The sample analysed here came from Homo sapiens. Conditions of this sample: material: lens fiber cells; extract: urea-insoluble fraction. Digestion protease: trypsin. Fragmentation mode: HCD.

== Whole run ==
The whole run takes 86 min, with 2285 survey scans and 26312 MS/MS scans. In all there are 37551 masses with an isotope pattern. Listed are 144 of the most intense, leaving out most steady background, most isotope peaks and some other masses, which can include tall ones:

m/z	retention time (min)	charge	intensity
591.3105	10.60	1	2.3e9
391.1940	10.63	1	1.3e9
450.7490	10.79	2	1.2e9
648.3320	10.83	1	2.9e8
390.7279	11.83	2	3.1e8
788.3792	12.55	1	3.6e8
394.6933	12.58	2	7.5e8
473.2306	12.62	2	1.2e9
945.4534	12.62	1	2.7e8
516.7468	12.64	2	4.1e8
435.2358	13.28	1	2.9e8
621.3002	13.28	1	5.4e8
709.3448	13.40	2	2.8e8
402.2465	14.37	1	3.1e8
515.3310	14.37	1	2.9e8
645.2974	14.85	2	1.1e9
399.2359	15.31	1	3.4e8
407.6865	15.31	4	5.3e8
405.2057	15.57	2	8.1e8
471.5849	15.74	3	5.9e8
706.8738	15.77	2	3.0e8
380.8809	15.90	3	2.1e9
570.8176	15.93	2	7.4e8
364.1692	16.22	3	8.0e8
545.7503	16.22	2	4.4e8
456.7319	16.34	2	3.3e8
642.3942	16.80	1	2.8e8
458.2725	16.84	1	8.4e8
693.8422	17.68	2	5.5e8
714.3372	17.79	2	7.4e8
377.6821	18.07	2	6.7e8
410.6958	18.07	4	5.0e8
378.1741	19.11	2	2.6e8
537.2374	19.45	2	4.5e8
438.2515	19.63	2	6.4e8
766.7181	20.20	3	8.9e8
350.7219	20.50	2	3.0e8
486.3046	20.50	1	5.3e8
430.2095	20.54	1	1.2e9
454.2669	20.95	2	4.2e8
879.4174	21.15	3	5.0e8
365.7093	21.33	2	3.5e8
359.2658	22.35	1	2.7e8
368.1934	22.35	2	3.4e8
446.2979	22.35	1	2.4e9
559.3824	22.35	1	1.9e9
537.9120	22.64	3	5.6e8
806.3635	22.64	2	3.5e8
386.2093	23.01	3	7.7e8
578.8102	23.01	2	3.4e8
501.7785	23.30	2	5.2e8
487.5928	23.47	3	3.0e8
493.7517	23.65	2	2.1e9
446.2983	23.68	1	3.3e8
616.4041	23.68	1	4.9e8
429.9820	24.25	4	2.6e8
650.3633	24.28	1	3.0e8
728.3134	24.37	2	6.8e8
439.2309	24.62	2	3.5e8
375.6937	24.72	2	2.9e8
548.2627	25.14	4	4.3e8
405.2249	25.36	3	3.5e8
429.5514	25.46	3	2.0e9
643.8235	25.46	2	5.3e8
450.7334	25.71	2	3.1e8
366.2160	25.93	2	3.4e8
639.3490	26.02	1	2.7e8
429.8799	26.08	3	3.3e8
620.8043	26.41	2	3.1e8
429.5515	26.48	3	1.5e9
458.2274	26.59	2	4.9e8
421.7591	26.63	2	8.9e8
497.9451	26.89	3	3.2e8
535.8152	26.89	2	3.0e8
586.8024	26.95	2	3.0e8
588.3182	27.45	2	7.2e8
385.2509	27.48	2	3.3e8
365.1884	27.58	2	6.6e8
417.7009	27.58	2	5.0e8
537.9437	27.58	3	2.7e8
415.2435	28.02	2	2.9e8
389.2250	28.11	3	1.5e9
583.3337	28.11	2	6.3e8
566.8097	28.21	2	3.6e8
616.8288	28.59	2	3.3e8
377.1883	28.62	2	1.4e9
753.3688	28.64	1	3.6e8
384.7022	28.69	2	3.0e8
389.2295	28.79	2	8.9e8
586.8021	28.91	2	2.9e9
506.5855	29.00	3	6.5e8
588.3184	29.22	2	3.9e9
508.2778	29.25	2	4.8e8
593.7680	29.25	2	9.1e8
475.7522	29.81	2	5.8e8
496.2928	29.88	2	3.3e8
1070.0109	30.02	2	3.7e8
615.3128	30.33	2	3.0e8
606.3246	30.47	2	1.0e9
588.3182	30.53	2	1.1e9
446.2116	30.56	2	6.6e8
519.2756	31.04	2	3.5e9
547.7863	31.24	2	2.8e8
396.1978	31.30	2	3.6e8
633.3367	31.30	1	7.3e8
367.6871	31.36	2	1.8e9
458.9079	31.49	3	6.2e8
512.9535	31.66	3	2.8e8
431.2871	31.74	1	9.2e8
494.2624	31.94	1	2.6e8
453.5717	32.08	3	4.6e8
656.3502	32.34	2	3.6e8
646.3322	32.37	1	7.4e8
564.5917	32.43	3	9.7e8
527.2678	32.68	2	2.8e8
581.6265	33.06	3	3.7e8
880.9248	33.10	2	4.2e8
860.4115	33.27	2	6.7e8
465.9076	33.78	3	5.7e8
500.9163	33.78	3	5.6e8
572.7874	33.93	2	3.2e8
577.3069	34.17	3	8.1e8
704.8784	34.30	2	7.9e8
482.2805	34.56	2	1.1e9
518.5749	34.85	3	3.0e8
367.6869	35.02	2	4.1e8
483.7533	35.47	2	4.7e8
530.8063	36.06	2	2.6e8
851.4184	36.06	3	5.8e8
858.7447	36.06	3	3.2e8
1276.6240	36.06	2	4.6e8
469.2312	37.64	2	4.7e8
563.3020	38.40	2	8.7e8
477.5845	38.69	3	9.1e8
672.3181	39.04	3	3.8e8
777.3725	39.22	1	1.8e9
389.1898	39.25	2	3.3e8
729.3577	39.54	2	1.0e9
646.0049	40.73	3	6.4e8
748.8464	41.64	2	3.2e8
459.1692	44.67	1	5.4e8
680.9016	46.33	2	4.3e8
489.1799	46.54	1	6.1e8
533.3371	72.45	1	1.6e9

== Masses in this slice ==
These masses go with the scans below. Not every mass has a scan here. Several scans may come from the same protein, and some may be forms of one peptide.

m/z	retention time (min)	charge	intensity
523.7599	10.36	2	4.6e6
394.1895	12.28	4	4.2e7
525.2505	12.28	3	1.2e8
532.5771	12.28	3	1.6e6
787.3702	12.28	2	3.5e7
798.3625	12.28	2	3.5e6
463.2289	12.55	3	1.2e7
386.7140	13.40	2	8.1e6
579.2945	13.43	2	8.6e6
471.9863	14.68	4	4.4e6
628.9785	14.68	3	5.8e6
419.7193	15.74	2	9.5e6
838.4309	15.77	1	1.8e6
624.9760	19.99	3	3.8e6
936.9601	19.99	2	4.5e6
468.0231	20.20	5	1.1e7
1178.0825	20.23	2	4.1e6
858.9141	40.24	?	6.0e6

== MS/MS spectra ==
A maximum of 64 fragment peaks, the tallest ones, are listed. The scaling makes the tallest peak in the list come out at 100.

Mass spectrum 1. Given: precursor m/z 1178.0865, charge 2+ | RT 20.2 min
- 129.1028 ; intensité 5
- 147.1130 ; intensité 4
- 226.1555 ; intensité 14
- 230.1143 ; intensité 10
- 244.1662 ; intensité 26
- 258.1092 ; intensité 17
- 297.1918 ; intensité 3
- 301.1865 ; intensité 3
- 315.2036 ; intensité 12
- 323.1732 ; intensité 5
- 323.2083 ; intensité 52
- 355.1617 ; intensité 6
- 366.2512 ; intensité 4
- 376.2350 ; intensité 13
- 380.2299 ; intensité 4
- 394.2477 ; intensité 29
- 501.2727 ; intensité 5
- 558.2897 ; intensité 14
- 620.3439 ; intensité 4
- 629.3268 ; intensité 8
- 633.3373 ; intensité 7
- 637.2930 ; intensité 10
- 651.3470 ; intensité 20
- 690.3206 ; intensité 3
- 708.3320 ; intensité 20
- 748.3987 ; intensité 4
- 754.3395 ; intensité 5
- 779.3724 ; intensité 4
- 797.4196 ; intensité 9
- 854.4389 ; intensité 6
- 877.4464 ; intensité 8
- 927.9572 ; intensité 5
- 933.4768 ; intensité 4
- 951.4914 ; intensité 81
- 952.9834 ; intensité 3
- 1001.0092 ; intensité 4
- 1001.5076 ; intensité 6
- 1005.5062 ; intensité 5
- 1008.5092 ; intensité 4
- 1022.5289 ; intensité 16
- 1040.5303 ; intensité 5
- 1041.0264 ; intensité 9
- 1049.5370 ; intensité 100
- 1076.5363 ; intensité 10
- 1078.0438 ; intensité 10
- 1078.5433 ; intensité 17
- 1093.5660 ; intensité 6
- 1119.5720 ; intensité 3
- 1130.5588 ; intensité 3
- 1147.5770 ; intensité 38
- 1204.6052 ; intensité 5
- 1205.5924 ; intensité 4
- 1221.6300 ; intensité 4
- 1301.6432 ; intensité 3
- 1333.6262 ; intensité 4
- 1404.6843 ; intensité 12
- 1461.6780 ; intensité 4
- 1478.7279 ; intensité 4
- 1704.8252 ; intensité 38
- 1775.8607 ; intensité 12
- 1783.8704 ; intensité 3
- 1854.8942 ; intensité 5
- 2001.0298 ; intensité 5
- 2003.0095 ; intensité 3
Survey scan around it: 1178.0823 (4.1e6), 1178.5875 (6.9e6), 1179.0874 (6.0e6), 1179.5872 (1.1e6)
Best hit: (cam)-AEPPKAPEQEQAAPGPAAGGEAPK, probability 60% or AE(cam)PPKAPEQEQAAPGPAAGGEAPK, probability 10%
Too few site-determining ions to place the modification firmly.
Source protein: Brain acid soluble protein 1 (BASP1, P80723), if the peptide is right
What each peak is under the best match: {"1049.5370": "y22^2", "951.4914": "y11", "323.2083": "int(PPK)", "1704.8252": "y18", "394.2477": "int(PPKA)", "244.1662": "y2", "651.3470": "b6", "258.1092": "b2", "1022.5289": "y12", "558.2897": "y6", "226.1555": "y2-H2O", "315.2036": "y3", "1775.8607": "y19", "1404.6843": "b13", "1076.5363": "y13-NH3", "230.1143": "a2", "797.4196": "y9", "1041.0264": "y22-NH3^2", "877.4464": "b8", "629.3268": "y7", "633.3373": "b6-H2O", "854.4389": "y10", "1093.5660": "y13", "355.1617": "b3", "1001.5076": "y21^2 13C", "129.1028": "y1-H2O", "927.9572": "b19^2", "1040.5303": "y22-H2O^2", "1005.5062": "b9", "501.2727": "y5", "323.1732": "int(APGP)", "1854.8942": "b19", "1204.6052": "y14-NH3", "748.3987": "b7", "1221.6300": "y14", "620.3439": "int(PPKAPE)", "1001.0092": "y21^2", "933.4768": "y11-H2O", "147.1130": "y1", "1478.7279": "y16", "297.1918": "y3-H2O"}

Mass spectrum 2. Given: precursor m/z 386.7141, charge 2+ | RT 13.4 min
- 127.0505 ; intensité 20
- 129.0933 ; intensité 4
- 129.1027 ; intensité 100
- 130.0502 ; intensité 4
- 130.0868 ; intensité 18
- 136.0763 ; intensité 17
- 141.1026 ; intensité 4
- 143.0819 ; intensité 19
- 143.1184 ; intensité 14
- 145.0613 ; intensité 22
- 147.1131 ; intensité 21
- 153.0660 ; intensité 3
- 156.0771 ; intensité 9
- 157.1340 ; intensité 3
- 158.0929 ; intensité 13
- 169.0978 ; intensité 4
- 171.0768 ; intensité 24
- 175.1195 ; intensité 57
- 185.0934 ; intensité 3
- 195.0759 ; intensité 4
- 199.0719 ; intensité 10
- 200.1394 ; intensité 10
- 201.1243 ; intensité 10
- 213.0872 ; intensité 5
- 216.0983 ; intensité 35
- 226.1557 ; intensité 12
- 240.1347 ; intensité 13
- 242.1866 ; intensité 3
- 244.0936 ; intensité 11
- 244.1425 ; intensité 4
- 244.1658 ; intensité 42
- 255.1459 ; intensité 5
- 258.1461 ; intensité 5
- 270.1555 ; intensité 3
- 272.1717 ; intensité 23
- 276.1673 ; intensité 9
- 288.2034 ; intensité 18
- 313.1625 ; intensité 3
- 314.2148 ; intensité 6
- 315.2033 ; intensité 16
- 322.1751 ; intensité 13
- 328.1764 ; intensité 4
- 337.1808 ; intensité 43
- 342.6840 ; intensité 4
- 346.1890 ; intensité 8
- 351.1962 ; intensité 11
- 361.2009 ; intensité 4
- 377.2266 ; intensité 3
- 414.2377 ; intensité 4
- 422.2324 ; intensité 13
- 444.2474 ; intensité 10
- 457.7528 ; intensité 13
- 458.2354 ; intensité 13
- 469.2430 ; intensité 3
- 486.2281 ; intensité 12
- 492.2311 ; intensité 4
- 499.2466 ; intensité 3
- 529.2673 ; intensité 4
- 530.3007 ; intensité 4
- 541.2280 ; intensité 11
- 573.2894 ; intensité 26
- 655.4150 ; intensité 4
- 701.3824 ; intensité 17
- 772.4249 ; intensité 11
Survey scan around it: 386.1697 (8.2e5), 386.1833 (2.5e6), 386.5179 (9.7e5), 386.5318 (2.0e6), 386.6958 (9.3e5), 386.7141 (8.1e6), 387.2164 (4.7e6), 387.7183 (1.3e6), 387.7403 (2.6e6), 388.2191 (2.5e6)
Best hit: AKEEAPK, probability 99%
Source protein: Brain acid soluble protein 1 (BASP1, P80723)
What each peak is: {"129.1027": "y1-H2O", "244.1658": "y2", "573.2894": "y5", "147.1131": "y1", "130.0868": "y1-NH3", "701.3824": "y6", "315.2033": "y3", "226.1557": "y2-H2O", "772.4249": "precursor", "351.1962": "y6^2", "444.2474": "y4", "200.1394": "b2", "342.6840": "y6-NH3^2", "529.2673": "b5"}

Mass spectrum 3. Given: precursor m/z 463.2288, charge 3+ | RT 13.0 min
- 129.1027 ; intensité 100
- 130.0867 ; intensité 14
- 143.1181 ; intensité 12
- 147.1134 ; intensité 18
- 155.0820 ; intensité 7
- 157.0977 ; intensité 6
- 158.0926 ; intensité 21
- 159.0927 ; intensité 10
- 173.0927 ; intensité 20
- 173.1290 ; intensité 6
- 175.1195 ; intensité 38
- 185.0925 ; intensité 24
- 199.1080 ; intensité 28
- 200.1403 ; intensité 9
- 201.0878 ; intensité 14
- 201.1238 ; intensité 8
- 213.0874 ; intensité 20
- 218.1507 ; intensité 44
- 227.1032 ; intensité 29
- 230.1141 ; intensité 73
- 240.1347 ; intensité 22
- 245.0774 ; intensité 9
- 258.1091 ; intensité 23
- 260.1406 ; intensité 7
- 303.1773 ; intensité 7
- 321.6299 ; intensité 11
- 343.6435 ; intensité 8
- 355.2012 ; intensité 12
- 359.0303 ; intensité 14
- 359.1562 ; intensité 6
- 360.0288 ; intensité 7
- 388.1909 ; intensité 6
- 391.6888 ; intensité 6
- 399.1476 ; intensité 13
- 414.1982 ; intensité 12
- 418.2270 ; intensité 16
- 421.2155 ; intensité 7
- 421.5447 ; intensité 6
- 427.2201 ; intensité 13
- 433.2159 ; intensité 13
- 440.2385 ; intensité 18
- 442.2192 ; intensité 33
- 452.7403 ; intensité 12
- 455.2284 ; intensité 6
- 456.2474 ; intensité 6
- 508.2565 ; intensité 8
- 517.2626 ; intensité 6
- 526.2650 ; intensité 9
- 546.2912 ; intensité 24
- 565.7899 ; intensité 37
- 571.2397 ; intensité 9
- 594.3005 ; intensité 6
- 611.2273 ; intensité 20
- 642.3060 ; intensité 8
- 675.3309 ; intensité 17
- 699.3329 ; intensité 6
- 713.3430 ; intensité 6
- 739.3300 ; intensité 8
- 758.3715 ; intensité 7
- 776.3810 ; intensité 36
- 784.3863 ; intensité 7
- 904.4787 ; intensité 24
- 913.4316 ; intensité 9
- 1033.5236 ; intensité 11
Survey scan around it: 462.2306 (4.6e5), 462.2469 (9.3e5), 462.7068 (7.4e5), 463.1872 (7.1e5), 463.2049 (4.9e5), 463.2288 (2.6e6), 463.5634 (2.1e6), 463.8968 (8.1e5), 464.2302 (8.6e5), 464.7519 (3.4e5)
Best hit: (cam)-AEPEKTEGAAEAK, probability 70%
Source protein: Brain acid soluble protein 1 (BASP1, P80723), if the peptide is right
What each peak is: {"129.1027": "y1-H2O", "230.1141": "a2", "218.1507": "y2", "565.7899": "y11^2", "776.3810": "y8", "546.2912": "y6", "904.4787": "y9", "258.1091": "b2", "147.1134": "y1", "675.3309": "y7", "418.2270": "y4", "130.0867": "y1-NH3", "452.7403": "y9^2", "355.2012": "int(PEK)", "1033.5236": "y10", "200.1403": "y2-H2O", "201.1238": "y2-NH3", "508.2565": "y10-H2O^2", "758.3715": "y8-H2O", "713.3430": "b6", "517.2626": "y10^2", "359.1562": "int(TEGA)", "456.2474": "int(PEKT)"}

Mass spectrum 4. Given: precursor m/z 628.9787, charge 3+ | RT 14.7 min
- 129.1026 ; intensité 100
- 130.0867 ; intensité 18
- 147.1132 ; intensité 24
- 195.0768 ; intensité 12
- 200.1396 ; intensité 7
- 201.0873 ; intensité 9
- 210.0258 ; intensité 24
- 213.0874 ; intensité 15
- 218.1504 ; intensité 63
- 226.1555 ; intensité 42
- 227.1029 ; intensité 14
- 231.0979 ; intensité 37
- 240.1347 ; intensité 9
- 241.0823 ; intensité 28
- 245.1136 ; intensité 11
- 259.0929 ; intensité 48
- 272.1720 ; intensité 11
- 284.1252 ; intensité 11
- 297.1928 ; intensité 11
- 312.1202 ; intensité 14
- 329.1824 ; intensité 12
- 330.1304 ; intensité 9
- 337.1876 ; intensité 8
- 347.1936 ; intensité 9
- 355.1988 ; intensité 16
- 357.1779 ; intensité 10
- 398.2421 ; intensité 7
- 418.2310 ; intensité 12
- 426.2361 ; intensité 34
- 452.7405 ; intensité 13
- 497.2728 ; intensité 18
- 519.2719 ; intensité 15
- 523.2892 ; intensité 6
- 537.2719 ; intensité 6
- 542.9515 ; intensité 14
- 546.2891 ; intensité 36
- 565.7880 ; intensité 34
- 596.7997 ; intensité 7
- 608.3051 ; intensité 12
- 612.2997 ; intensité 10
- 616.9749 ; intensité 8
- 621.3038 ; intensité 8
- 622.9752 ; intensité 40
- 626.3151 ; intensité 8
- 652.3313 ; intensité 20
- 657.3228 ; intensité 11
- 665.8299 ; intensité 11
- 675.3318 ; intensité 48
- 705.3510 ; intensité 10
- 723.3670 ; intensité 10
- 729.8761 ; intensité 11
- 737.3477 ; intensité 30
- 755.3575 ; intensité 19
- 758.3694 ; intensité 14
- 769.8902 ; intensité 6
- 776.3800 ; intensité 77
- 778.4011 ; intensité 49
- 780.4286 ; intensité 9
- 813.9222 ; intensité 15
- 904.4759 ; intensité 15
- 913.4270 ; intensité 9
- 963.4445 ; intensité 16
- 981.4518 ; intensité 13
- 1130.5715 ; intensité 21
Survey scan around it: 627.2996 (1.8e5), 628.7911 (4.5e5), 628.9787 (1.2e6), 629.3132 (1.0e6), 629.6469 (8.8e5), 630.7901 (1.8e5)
Best hit: EEAPKAEPEKTEGAAEAK, probability 99%
Source protein: Brain acid soluble protein 1 (BASP1, P80723)
What each peak is: {"129.1026": "y1-H2O", "776.3800": "y8", "218.1504": "y2", "778.4011": "y15^2", "675.3318": "y7", "259.0929": "b2", "226.1555": "int(PK)", "622.9752": "precursor-H2O^3", "231.0979": "a2", "546.2891": "y6", "426.2361": "int(EAPK)", "565.7880": "y11^2", "737.3477": "b7-H2O", "241.0823": "b2-H2O", "147.1132": "y1", "1130.5715": "y11", "652.3313": "int(PKAEPE)", "755.3575": "b7", "130.0867": "y1-NH3", "355.1988": "int(PEK)", "963.4445": "b9-H2O", "904.4759": "y9", "813.9222": "y16^2", "519.2719": "y15^3", "758.3694": "y8-H2O", "542.9515": "y16^3", "227.1029": "int(EP)", "312.1202": "b3-H2O", "452.7405": "y9^2", "981.4518": "b9", "608.3051": "b6-H2O", "329.1824": "y3-H2O", "418.2310": "y4", "297.1928": "int(APK)", "729.8761": "y14^2", "657.3228": "y7-H2O", "665.8299": "y13^2", "201.0873": "int(EA)", "347.1936": "y3", "330.1304": "b3", "621.3038": "y12-H2O^2", "337.1876": "int(PEK-H2O)", "626.3151": "b6", "200.1396": "y2-H2O", "596.7997": "b11-H2O^2", "523.2892": "int(PKAEP)", "769.8902": "y15-NH3^2", "537.2719": "b5-H2O"}

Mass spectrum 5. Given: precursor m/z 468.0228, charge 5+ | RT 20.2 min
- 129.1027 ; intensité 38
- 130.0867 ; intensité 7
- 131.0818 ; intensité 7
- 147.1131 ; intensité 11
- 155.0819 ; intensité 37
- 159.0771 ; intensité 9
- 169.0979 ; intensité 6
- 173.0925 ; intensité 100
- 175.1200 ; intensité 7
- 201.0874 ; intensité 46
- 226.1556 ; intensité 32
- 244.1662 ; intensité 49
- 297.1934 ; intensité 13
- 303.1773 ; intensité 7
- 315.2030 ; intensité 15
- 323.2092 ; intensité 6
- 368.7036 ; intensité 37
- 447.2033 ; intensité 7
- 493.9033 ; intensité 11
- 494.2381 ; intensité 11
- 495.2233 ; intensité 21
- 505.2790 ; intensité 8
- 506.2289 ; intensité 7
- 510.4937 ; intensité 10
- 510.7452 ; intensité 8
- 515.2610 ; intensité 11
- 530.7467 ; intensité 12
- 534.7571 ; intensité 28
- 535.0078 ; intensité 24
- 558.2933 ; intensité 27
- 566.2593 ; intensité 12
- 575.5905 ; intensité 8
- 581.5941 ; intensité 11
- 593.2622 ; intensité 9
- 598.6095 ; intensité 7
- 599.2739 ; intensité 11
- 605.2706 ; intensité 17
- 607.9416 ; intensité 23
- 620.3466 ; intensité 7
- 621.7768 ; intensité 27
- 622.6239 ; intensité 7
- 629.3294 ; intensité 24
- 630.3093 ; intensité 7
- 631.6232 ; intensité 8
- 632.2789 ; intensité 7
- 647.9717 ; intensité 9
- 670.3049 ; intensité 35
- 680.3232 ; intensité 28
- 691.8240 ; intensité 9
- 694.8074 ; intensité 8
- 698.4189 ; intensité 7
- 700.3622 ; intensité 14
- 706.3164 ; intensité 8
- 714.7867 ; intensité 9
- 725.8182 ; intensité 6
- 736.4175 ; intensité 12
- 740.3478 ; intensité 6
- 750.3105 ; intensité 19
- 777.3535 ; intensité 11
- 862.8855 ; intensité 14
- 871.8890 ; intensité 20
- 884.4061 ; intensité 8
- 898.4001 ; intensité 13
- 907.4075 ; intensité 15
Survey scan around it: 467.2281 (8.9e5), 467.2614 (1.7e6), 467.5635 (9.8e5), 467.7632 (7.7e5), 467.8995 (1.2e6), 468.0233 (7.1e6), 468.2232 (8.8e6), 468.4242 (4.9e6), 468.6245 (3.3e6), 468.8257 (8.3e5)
Best hit: no peptide assigned

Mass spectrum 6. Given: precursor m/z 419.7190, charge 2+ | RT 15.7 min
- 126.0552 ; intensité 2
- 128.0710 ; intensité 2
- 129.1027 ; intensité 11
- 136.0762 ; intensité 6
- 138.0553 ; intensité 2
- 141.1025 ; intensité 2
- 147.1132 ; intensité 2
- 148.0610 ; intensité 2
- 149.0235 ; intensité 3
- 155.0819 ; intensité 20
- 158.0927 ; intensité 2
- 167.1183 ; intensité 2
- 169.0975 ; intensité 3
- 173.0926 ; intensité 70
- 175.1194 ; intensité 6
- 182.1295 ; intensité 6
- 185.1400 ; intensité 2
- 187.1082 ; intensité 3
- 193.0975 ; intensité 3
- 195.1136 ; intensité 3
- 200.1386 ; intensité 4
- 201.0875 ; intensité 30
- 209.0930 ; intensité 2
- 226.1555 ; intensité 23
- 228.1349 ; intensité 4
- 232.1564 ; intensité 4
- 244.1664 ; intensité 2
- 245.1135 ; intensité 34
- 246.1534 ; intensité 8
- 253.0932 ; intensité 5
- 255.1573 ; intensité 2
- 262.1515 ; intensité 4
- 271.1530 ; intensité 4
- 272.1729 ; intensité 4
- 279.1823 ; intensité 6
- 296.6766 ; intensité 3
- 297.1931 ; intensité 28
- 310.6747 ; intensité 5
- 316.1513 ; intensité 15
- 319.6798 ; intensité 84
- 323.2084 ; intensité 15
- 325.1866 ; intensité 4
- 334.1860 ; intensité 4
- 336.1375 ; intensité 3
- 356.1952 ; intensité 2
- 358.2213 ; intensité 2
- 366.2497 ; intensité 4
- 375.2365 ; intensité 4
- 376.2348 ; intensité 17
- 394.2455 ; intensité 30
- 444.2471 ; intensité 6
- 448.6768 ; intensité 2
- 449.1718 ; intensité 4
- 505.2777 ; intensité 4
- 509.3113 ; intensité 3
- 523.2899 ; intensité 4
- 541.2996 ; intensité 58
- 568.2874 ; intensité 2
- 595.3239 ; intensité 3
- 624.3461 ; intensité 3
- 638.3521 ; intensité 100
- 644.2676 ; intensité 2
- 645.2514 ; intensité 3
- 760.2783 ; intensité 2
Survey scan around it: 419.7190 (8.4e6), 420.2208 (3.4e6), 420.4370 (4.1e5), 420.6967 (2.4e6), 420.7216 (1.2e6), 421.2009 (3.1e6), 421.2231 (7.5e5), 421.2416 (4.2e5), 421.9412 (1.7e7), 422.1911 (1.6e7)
Best hit: AEPPKAPE, probability 99%
Source protein: Brain acid soluble protein 1 (BASP1, P80723)
What each peak is: {"638.3521": "y6", "319.6798": "y6^2", "173.0926": "a2", "541.2996": "y5", "245.1135": "y2", "394.2455": "int(PPKA)", "201.0875": "b2", "297.1931": "int(PKA)", "226.1555": "int(PK)", "323.2084": "int(PPK)", "316.1513": "y3", "444.2471": "y4", "310.6747": "y6-H2O^2", "271.1530": "y5^2", "523.2899": "b5", "505.2777": "b5-H2O", "200.1386": "int(KA)", "262.1515": "b5^2", "169.0975": "int(AP)", "195.1136": "int(PP)", "167.1183": "int(PP-CO)", "148.0610": "y1", "141.1025": "int(AP-CO)"}

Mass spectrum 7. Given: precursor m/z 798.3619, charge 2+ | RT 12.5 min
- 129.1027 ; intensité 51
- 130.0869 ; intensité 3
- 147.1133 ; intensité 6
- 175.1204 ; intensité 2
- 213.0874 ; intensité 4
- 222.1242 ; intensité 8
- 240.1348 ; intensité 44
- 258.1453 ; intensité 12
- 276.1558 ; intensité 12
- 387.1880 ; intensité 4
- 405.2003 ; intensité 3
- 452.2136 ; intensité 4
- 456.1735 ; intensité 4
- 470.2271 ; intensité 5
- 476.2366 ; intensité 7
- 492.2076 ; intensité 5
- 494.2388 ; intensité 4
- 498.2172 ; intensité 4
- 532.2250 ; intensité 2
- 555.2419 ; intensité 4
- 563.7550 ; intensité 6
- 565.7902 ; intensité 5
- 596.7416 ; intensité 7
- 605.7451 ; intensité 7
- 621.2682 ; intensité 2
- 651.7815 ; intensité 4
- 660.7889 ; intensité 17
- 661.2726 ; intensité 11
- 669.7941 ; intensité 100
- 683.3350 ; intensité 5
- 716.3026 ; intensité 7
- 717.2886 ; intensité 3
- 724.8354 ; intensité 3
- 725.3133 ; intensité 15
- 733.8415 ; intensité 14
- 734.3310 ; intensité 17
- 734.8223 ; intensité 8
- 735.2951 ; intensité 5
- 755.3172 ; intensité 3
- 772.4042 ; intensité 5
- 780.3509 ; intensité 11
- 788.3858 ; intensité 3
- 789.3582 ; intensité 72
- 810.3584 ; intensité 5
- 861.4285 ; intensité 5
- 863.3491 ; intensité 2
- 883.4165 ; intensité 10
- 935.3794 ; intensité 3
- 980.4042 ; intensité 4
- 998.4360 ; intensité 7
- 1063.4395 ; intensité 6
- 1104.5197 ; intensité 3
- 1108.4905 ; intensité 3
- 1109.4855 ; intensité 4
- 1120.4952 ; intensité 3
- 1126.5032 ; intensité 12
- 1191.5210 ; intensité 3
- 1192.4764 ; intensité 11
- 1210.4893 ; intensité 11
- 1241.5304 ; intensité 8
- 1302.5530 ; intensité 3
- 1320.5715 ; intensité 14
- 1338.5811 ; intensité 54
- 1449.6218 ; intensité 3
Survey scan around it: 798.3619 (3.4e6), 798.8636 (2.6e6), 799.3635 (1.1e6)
Best hit: EKPDQDAEGKAEEK with a sodium ion in place of a proton (+21.982 Da) (unlocalised), probability 90%
Source protein: Brain acid soluble protein 1 (BASP1, P80723)
What each peak is: {"669.7941": "y12^2", "789.3582": "precursor-H2O^2", "1338.5811": "y12", "129.1027": "y1-H2O", "240.1348": "b2-H2O", "660.7889": "b12^2", "725.3133": "b13^2", "733.8415": "y13^2", "1320.5715": "b12", "258.1453": "b2", "276.1558": "y2", "1126.5032": "y10", "883.4165": "y8", "1241.5304": "y11", "716.3026": "b13-H2O^2", "998.4360": "y9", "476.2366": "y4", "563.7550": "y10^2", "147.1133": "y1", "470.2271": "b4", "456.1735": "int(PDQD)", "387.1880": "y3-H2O", "213.0874": "int(PD)", "452.2136": "b4-H2O", "651.7815": "b12-H2O^2", "1109.4855": "y10-NH3", "555.2419": "y10-NH3^2", "1120.4952": "b10", "935.3794": "b8", "1302.5530": "b12-H2O", "1191.5210": "b11", "130.0869": "y1-NH3", "405.2003": "y3", "1449.6218": "b13", "1108.4905": "y10-H2O", "724.8354": "y13-H2O^2", "621.2682": "y11^2"}

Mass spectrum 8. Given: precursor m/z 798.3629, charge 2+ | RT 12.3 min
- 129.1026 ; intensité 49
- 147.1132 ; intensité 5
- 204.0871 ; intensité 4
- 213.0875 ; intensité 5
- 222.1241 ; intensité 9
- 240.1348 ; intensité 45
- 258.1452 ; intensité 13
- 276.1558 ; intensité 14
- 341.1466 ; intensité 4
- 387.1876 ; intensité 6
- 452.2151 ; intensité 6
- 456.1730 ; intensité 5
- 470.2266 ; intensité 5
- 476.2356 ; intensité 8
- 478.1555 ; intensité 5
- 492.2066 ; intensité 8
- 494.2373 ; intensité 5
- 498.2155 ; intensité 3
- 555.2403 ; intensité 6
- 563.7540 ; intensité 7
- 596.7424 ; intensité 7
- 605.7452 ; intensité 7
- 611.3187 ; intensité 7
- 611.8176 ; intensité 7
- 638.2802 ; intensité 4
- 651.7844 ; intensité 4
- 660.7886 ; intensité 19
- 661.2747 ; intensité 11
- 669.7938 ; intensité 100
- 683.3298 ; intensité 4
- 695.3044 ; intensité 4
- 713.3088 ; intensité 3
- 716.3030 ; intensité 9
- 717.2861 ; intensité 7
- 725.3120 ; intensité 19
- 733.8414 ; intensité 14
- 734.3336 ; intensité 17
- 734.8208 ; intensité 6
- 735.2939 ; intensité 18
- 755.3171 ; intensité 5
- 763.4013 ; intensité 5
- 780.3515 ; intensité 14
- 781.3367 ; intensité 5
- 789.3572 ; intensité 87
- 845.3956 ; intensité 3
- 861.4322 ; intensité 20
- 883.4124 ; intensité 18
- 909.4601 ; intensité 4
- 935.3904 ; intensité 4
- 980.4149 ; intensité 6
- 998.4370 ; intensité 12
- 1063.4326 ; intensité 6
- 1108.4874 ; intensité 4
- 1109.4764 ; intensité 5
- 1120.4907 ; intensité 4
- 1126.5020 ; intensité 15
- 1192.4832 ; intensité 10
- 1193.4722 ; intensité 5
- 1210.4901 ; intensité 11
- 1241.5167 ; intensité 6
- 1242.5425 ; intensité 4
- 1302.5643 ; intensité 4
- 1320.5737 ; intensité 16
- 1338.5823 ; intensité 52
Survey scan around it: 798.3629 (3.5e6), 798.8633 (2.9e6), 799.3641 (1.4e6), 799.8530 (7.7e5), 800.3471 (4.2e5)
Same precursor as scan 7 and at about the same time. A modification may sit on another residue here, which would move the fragments between the two sites. The peaks in common include that scan's y4, y9, y10, y10^2, y11, y12, y12^2 and y13^2.
Best hit: EKPDQDAEGKAEEK with a sodium ion in place of a proton (+21.982 Da) (unlocalised), probability 90%
Source protein: Brain acid soluble protein 1 (BASP1, P80723)
What each peak is: {"669.7938": "y12^2", "789.3572": "precursor-H2O^2", "1338.5823": "y12", "129.1026": "y1-H2O", "240.1348": "b2-H2O", "861.4322": "y8", "660.7886": "b12^2", "725.3120": "b13^2", "735.2939": "b6", "1320.5737": "b12", "1126.5020": "y10", "733.8414": "y13^2", "276.1558": "y2", "258.1452": "b2", "998.4370": "y9", "661.2747": "y12-NH3^2", "716.3030": "b13-H2O^2", "476.2356": "y4", "717.2861": "b6-H2O", "563.7540": "y10^2", "555.2403": "y10-NH3^2", "452.2151": "b4-H2O", "387.1876": "y3-H2O", "1241.5167": "y11", "1109.4764": "y10-NH3", "470.2266": "b4", "147.1132": "y1", "213.0875": "int(PD)", "478.1555": "int(PDQD(na))", "341.1466": "int(PDQ)", "651.7844": "b12-H2O^2", "1302.5643": "b12-H2O", "1108.4874": "y10-H2O", "1120.4907": "b10"}

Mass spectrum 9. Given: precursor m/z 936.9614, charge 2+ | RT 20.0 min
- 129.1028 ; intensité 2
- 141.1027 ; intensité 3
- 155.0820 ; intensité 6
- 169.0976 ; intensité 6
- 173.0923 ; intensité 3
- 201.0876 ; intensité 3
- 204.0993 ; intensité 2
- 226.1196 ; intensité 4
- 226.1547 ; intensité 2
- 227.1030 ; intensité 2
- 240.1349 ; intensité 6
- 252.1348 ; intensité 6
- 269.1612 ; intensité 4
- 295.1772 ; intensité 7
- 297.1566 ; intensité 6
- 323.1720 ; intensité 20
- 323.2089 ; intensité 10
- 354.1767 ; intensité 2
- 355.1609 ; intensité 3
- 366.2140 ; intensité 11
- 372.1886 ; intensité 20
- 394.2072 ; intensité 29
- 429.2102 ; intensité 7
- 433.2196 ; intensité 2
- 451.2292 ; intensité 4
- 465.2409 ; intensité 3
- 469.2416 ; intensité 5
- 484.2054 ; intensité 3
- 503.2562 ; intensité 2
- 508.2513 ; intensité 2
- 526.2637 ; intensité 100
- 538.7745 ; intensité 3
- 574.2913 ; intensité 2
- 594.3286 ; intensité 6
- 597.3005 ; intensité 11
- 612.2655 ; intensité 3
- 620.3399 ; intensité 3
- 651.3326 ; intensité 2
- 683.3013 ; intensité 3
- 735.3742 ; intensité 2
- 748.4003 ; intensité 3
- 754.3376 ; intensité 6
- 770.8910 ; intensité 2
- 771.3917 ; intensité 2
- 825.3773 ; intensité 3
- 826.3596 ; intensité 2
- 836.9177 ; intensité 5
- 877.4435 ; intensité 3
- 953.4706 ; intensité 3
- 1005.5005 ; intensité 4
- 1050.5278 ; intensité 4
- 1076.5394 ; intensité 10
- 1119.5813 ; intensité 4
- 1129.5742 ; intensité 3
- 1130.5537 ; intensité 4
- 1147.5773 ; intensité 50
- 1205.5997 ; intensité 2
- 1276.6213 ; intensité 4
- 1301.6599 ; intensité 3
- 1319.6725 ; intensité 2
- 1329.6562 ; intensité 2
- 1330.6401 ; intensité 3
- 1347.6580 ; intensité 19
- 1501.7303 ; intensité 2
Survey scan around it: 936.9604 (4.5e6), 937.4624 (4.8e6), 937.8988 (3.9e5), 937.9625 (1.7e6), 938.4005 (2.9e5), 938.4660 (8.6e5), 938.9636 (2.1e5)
Best hit: AEPPKAPEQEQAAPGPAAGG, probability 85% or AEPPKAPEQQEAAPGPAAGG, probability 5%
The peaks leave doubt about the order of one residue pair.
Source protein: Brain acid soluble protein 1 (BASP1, P80723)
What each peak is under the best match: {"526.2637": "y7", "394.2072": "int(PGPAA)", "323.1720": "int(APGP)", "372.1886": "y5", "1347.6580": "b13", "597.3005": "y8", "323.2089": "int(PPK)", "429.2102": "y6", "240.1349": "int(AAP)", "252.1348": "int(PGP)", "155.0820": "int(PG)", "594.3286": "b6", "169.0976": "int(AP)", "297.1566": "int(AAPG)", "836.9177": "y18^2", "451.2292": "int(PGPAAG)", "226.1196": "int(APG)", "1276.6213": "b12", "683.3013": "int(PEQEQA)", "355.1609": "int(PEQ)", "1330.6401": "b13-NH3", "141.1027": "int(AP-CO)", "484.2054": "int(PEQE)", "620.3399": "int(PPKAPE)", "201.0876": "b2", "612.2655": "int(PEQEQ)", "173.0923": "a2", "226.1547": "int(PK)", "227.1030": "int(EP)", "1501.7303": "b15", "1329.6562": "b13-H2O", "204.0993": "y3"}

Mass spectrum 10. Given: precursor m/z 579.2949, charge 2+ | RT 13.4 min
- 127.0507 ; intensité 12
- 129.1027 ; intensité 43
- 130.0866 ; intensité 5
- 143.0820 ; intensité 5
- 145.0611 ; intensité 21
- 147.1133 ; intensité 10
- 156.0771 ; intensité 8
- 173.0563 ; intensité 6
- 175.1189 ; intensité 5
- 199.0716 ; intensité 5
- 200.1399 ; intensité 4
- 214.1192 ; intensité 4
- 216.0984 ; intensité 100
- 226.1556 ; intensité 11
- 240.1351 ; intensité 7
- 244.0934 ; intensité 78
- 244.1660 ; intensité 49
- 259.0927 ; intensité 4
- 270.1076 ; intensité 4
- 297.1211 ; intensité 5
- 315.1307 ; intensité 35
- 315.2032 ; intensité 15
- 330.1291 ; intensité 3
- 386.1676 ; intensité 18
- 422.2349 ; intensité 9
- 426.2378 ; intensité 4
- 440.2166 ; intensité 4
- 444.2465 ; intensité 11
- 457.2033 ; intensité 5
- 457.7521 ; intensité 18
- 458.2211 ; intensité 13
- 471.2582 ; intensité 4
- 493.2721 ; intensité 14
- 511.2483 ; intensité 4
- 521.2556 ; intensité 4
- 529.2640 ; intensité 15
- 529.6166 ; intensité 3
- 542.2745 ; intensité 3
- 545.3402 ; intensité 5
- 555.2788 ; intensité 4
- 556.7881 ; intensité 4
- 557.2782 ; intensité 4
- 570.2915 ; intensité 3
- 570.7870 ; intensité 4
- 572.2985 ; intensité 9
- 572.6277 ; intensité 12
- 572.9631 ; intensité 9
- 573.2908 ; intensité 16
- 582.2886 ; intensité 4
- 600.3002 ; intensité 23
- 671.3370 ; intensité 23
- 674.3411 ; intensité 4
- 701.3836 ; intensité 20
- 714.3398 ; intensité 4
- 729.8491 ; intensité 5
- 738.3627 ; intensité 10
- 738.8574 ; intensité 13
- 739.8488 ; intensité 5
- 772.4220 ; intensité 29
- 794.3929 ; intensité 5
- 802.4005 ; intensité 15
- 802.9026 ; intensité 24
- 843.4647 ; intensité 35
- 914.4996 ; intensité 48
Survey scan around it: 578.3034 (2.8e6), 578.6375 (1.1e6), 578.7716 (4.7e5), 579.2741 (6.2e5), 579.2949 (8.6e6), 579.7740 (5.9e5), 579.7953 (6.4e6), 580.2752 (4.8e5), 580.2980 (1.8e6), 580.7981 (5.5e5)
Relative to scan 2, this peptide measures about 385.16 Da heavier. The two peak together, so the shorter may have broken off the longer in the ion source. The peaks in common include that scan's y1, y2, y3, y4, y5 and y6.
Best hit: (cam)-DAAAAKEEAPK, probability 85% or D(cam)AAAAKEEAPK, probability 5%
Too few site-determining ions to place the modification firmly.
Source protein: Brain acid soluble protein 1 (BASP1, P80723)
What each peak is under the best match: {"216.0984": "a2", "244.0934": "b2", "244.1660": "y2", "914.4996": "y9", "129.1027": "y1-H2O", "843.4647": "y8", "315.1307": "b3", "772.4220": "y7", "145.0611": "a1", "701.3836": "y6", "386.1676": "b4", "457.7521": "y9^2", "573.2908": "y5", "315.2032": "y3", "493.2721": "y10^2", "226.1556": "y2-H2O", "444.2465": "y4", "147.1133": "y1", "422.2349": "y8^2", "173.0563": "b1", "143.0820": "int(AA)", "457.2033": "b5", "297.1211": "b3-H2O", "130.0866": "y1-NH3", "200.1399": "int(AK)", "214.1192": "int(AAA)", "555.2788": "y5-H2O", "714.3398": "b7", "426.2378": "y4-H2O", "570.7870": "precursor-NH3^2", "259.0927": "int(EE)", "330.1291": "int(EEA)", "570.2915": "precursor-H2O^2"}

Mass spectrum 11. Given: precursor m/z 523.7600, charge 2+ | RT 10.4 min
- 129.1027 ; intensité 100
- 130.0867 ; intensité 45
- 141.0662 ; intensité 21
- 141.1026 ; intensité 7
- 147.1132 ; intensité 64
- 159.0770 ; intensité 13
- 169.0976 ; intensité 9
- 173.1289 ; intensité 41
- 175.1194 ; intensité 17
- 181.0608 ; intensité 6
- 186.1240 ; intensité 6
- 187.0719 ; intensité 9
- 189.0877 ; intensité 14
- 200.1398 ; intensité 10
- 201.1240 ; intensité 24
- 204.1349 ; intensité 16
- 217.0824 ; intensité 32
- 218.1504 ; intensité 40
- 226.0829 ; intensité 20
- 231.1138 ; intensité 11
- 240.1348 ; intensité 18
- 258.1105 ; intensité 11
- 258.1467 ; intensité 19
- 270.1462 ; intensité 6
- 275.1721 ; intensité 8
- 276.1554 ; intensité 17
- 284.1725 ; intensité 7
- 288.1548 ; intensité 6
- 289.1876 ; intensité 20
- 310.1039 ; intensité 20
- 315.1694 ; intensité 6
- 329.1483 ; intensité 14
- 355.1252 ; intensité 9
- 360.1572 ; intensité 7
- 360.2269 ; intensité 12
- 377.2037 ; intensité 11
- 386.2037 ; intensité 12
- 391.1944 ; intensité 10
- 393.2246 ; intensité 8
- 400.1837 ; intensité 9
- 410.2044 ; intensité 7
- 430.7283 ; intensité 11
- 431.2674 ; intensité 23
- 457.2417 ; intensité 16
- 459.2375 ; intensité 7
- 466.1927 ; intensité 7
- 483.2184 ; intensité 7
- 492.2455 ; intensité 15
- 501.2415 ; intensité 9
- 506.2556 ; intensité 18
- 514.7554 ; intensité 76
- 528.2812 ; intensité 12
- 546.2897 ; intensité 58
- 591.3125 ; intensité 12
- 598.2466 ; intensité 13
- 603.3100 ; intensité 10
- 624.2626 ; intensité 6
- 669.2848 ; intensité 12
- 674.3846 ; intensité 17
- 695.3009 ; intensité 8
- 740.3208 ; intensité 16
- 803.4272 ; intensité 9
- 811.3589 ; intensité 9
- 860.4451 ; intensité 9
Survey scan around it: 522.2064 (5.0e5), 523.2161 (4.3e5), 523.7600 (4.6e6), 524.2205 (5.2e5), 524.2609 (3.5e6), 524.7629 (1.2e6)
Best hit: (cam)-EGEKDAAAAK, probability 70%
Source protein: Brain acid soluble protein 1 (BASP1, P80723), if the peptide is right
What each peak is: {"129.1027": "y1-H2O", "514.7554": "precursor-H2O^2", "147.1132": "y1", "546.2897": "y6", "130.0867": "y1-NH3", "218.1504": "y2", "201.1240": "y2-NH3", "289.1876": "y3", "226.0829": "b2-H2O", "258.1467": "int(EK)", "240.1348": "int(EK-H2O)", "674.3846": "y7", "740.3208": "b7-H2O", "329.1483": "int(DAAA)", "159.0770": "a1", "598.2466": "b5-H2O", "360.2269": "y4", "669.2848": "b6-H2O", "528.2812": "y6-H2O", "386.2037": "int(KDAA)", "430.7283": "y9^2", "258.1105": "int(DAA)", "200.1398": "y2-H2O", "187.0719": "b1", "860.4451": "y9", "811.3589": "b8-H2O", "803.4272": "y8", "355.1252": "b3-H2O", "483.2184": "b4-H2O", "315.1694": "int(GEK)"}

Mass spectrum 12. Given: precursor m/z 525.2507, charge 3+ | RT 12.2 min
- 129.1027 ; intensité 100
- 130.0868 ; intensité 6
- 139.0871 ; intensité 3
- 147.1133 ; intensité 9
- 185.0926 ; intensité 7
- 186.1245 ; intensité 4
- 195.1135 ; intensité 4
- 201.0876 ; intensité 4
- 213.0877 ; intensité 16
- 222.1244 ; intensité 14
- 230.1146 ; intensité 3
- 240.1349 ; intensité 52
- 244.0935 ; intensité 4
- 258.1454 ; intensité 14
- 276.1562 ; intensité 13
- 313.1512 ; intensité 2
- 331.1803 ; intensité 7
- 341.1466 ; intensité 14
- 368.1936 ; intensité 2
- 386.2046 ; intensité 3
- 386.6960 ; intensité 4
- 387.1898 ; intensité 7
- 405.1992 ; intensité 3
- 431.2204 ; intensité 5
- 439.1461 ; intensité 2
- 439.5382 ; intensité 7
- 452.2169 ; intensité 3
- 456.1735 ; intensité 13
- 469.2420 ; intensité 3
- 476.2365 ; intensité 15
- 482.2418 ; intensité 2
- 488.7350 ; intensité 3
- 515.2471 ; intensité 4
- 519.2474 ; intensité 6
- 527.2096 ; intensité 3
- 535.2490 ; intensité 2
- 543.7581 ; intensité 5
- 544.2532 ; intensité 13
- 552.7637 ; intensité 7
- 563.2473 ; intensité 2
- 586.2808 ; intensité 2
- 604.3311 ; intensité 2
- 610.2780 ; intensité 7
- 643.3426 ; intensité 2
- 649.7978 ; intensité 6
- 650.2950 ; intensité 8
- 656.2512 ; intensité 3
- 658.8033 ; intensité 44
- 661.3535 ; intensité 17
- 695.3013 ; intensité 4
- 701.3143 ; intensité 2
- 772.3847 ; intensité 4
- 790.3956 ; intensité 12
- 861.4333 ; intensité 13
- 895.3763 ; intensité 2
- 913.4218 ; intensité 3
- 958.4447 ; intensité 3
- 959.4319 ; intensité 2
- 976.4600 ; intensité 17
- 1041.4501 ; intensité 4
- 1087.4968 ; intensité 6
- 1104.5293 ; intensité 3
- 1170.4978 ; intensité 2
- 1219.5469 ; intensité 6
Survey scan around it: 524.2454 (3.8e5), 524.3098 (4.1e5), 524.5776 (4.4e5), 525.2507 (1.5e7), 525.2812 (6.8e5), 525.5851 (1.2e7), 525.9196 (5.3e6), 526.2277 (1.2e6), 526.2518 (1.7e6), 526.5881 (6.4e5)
Against scan 7, this peptide measures about 21.98 Da lighter. Shared peaks include scan 7's b2, y1, y2, y3 and y4. Shifted by that mass, divided by the ion's charge: scan 7's b12^2 to 649.7978, y8 to 861.4333, y9 to 976.4600, y10 to 1104.5293, y10^2 to 552.7637.
Best hit: EKPDQDAEGKAEEK, probability 99%
Source protein: Brain acid soluble protein 1 (BASP1, P80723)
What each peak is: {"129.1027": "y1-H2O", "240.1349": "b2-H2O", "658.8033": "y12^2", "661.3535": "y6", "976.4600": "y9", "213.0877": "int(PD)", "476.2365": "y4", "258.1454": "b2", "341.1466": "int(PDQ)", "276.1562": "y2", "456.1735": "int(PDQD)", "544.2532": "y10-NH3^2", "861.4333": "y8", "790.3956": "y7", "147.1133": "y1", "650.2950": "y12-NH3^2", "331.1803": "y6^2", "610.2780": "y11^2", "439.5382": "y12^3", "185.0926": "int(PD-CO)", "552.7637": "y10^2", "387.1898": "y3-H2O", "130.0868": "y1-NH3", "1219.5469": "y11", "519.2474": "precursor-H2O^3", "1087.4968": "y10-NH3", "649.7978": "b12^2", "431.2204": "y8^2", "543.7581": "y10-H2O^2", "695.3013": "b6-H2O", "244.0935": "int(DQ)", "186.1245": "int(GK)", "772.3847": "y7-H2O", "201.0876": "int(AE)", "386.6960": "y7-H2O^2", "488.7350": "y9^2", "452.2169": "b4-H2O", "527.2096": "int(PDQDA)", "1104.5293": "y10", "958.4447": "y9-H2O", "656.2512": "int(PDQDAE)", "469.2420": "int(KPDQ)", "386.2046": "int(AEGK)", "405.1992": "y3", "604.3311": "y5", "643.3426": "y6-H2O", "895.3763": "b8-H2O", "959.4319": "y9-NH3"}

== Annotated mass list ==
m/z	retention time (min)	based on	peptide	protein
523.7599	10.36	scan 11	(cam)-EGEKDAAAAK (uncertain)	BASP1, if the peptide is right
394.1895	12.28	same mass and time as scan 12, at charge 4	EKPDQDAEGKAEEK	BASP1
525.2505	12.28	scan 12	EKPDQDAEGKAEEK	BASP1
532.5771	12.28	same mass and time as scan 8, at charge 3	EKPDQDAEGKAEEK with a sodium ion in place of a proton (+21.982 Da); the site is not settled	BASP1
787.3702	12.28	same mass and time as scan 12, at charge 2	EKPDQDAEGKAEEK	BASP1
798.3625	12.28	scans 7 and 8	EKPDQDAEGKAEEK + a sodium ion in place of a proton (+21.982 Da) (site open)	BASP1
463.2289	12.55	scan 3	(cam)-AEPEKTEGAAEAK (uncertain)	BASP1, if the peptide is right
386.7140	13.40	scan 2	AKEEAPK	BASP1
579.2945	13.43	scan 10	(cam)-DAAAAKEEAPK (site uncertain)	BASP1
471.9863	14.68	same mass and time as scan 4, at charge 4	EEAPKAEPEKTEGAAEAK	BASP1
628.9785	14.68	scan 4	EEAPKAEPEKTEGAAEAK	BASP1
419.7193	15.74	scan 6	AEPPKAPE	BASP1
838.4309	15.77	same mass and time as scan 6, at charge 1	AEPPKAPE	BASP1
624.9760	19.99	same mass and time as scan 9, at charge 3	AEPPKAPEQEQAAPGPAAGG	BASP1
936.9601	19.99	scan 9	AEPPKAPEQEQAAPGPAAGG	BASP1
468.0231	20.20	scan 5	unlabelled	-
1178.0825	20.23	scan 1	(cam)-AEPPKAPEQEQAAPGPAAGGEAPK (uncertain)	BASP1, if the peptide is right
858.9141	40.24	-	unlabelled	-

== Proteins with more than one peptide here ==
- Scans 2, 4, 6, 7, 8, 9, 10 and 12: 6 peptides of Brain acid soluble protein 1 (BASP1, P80723). These scans cover residues 56-69 and 74-117 of its 227 residues. Scans 1, 3 and 11 may belong here too.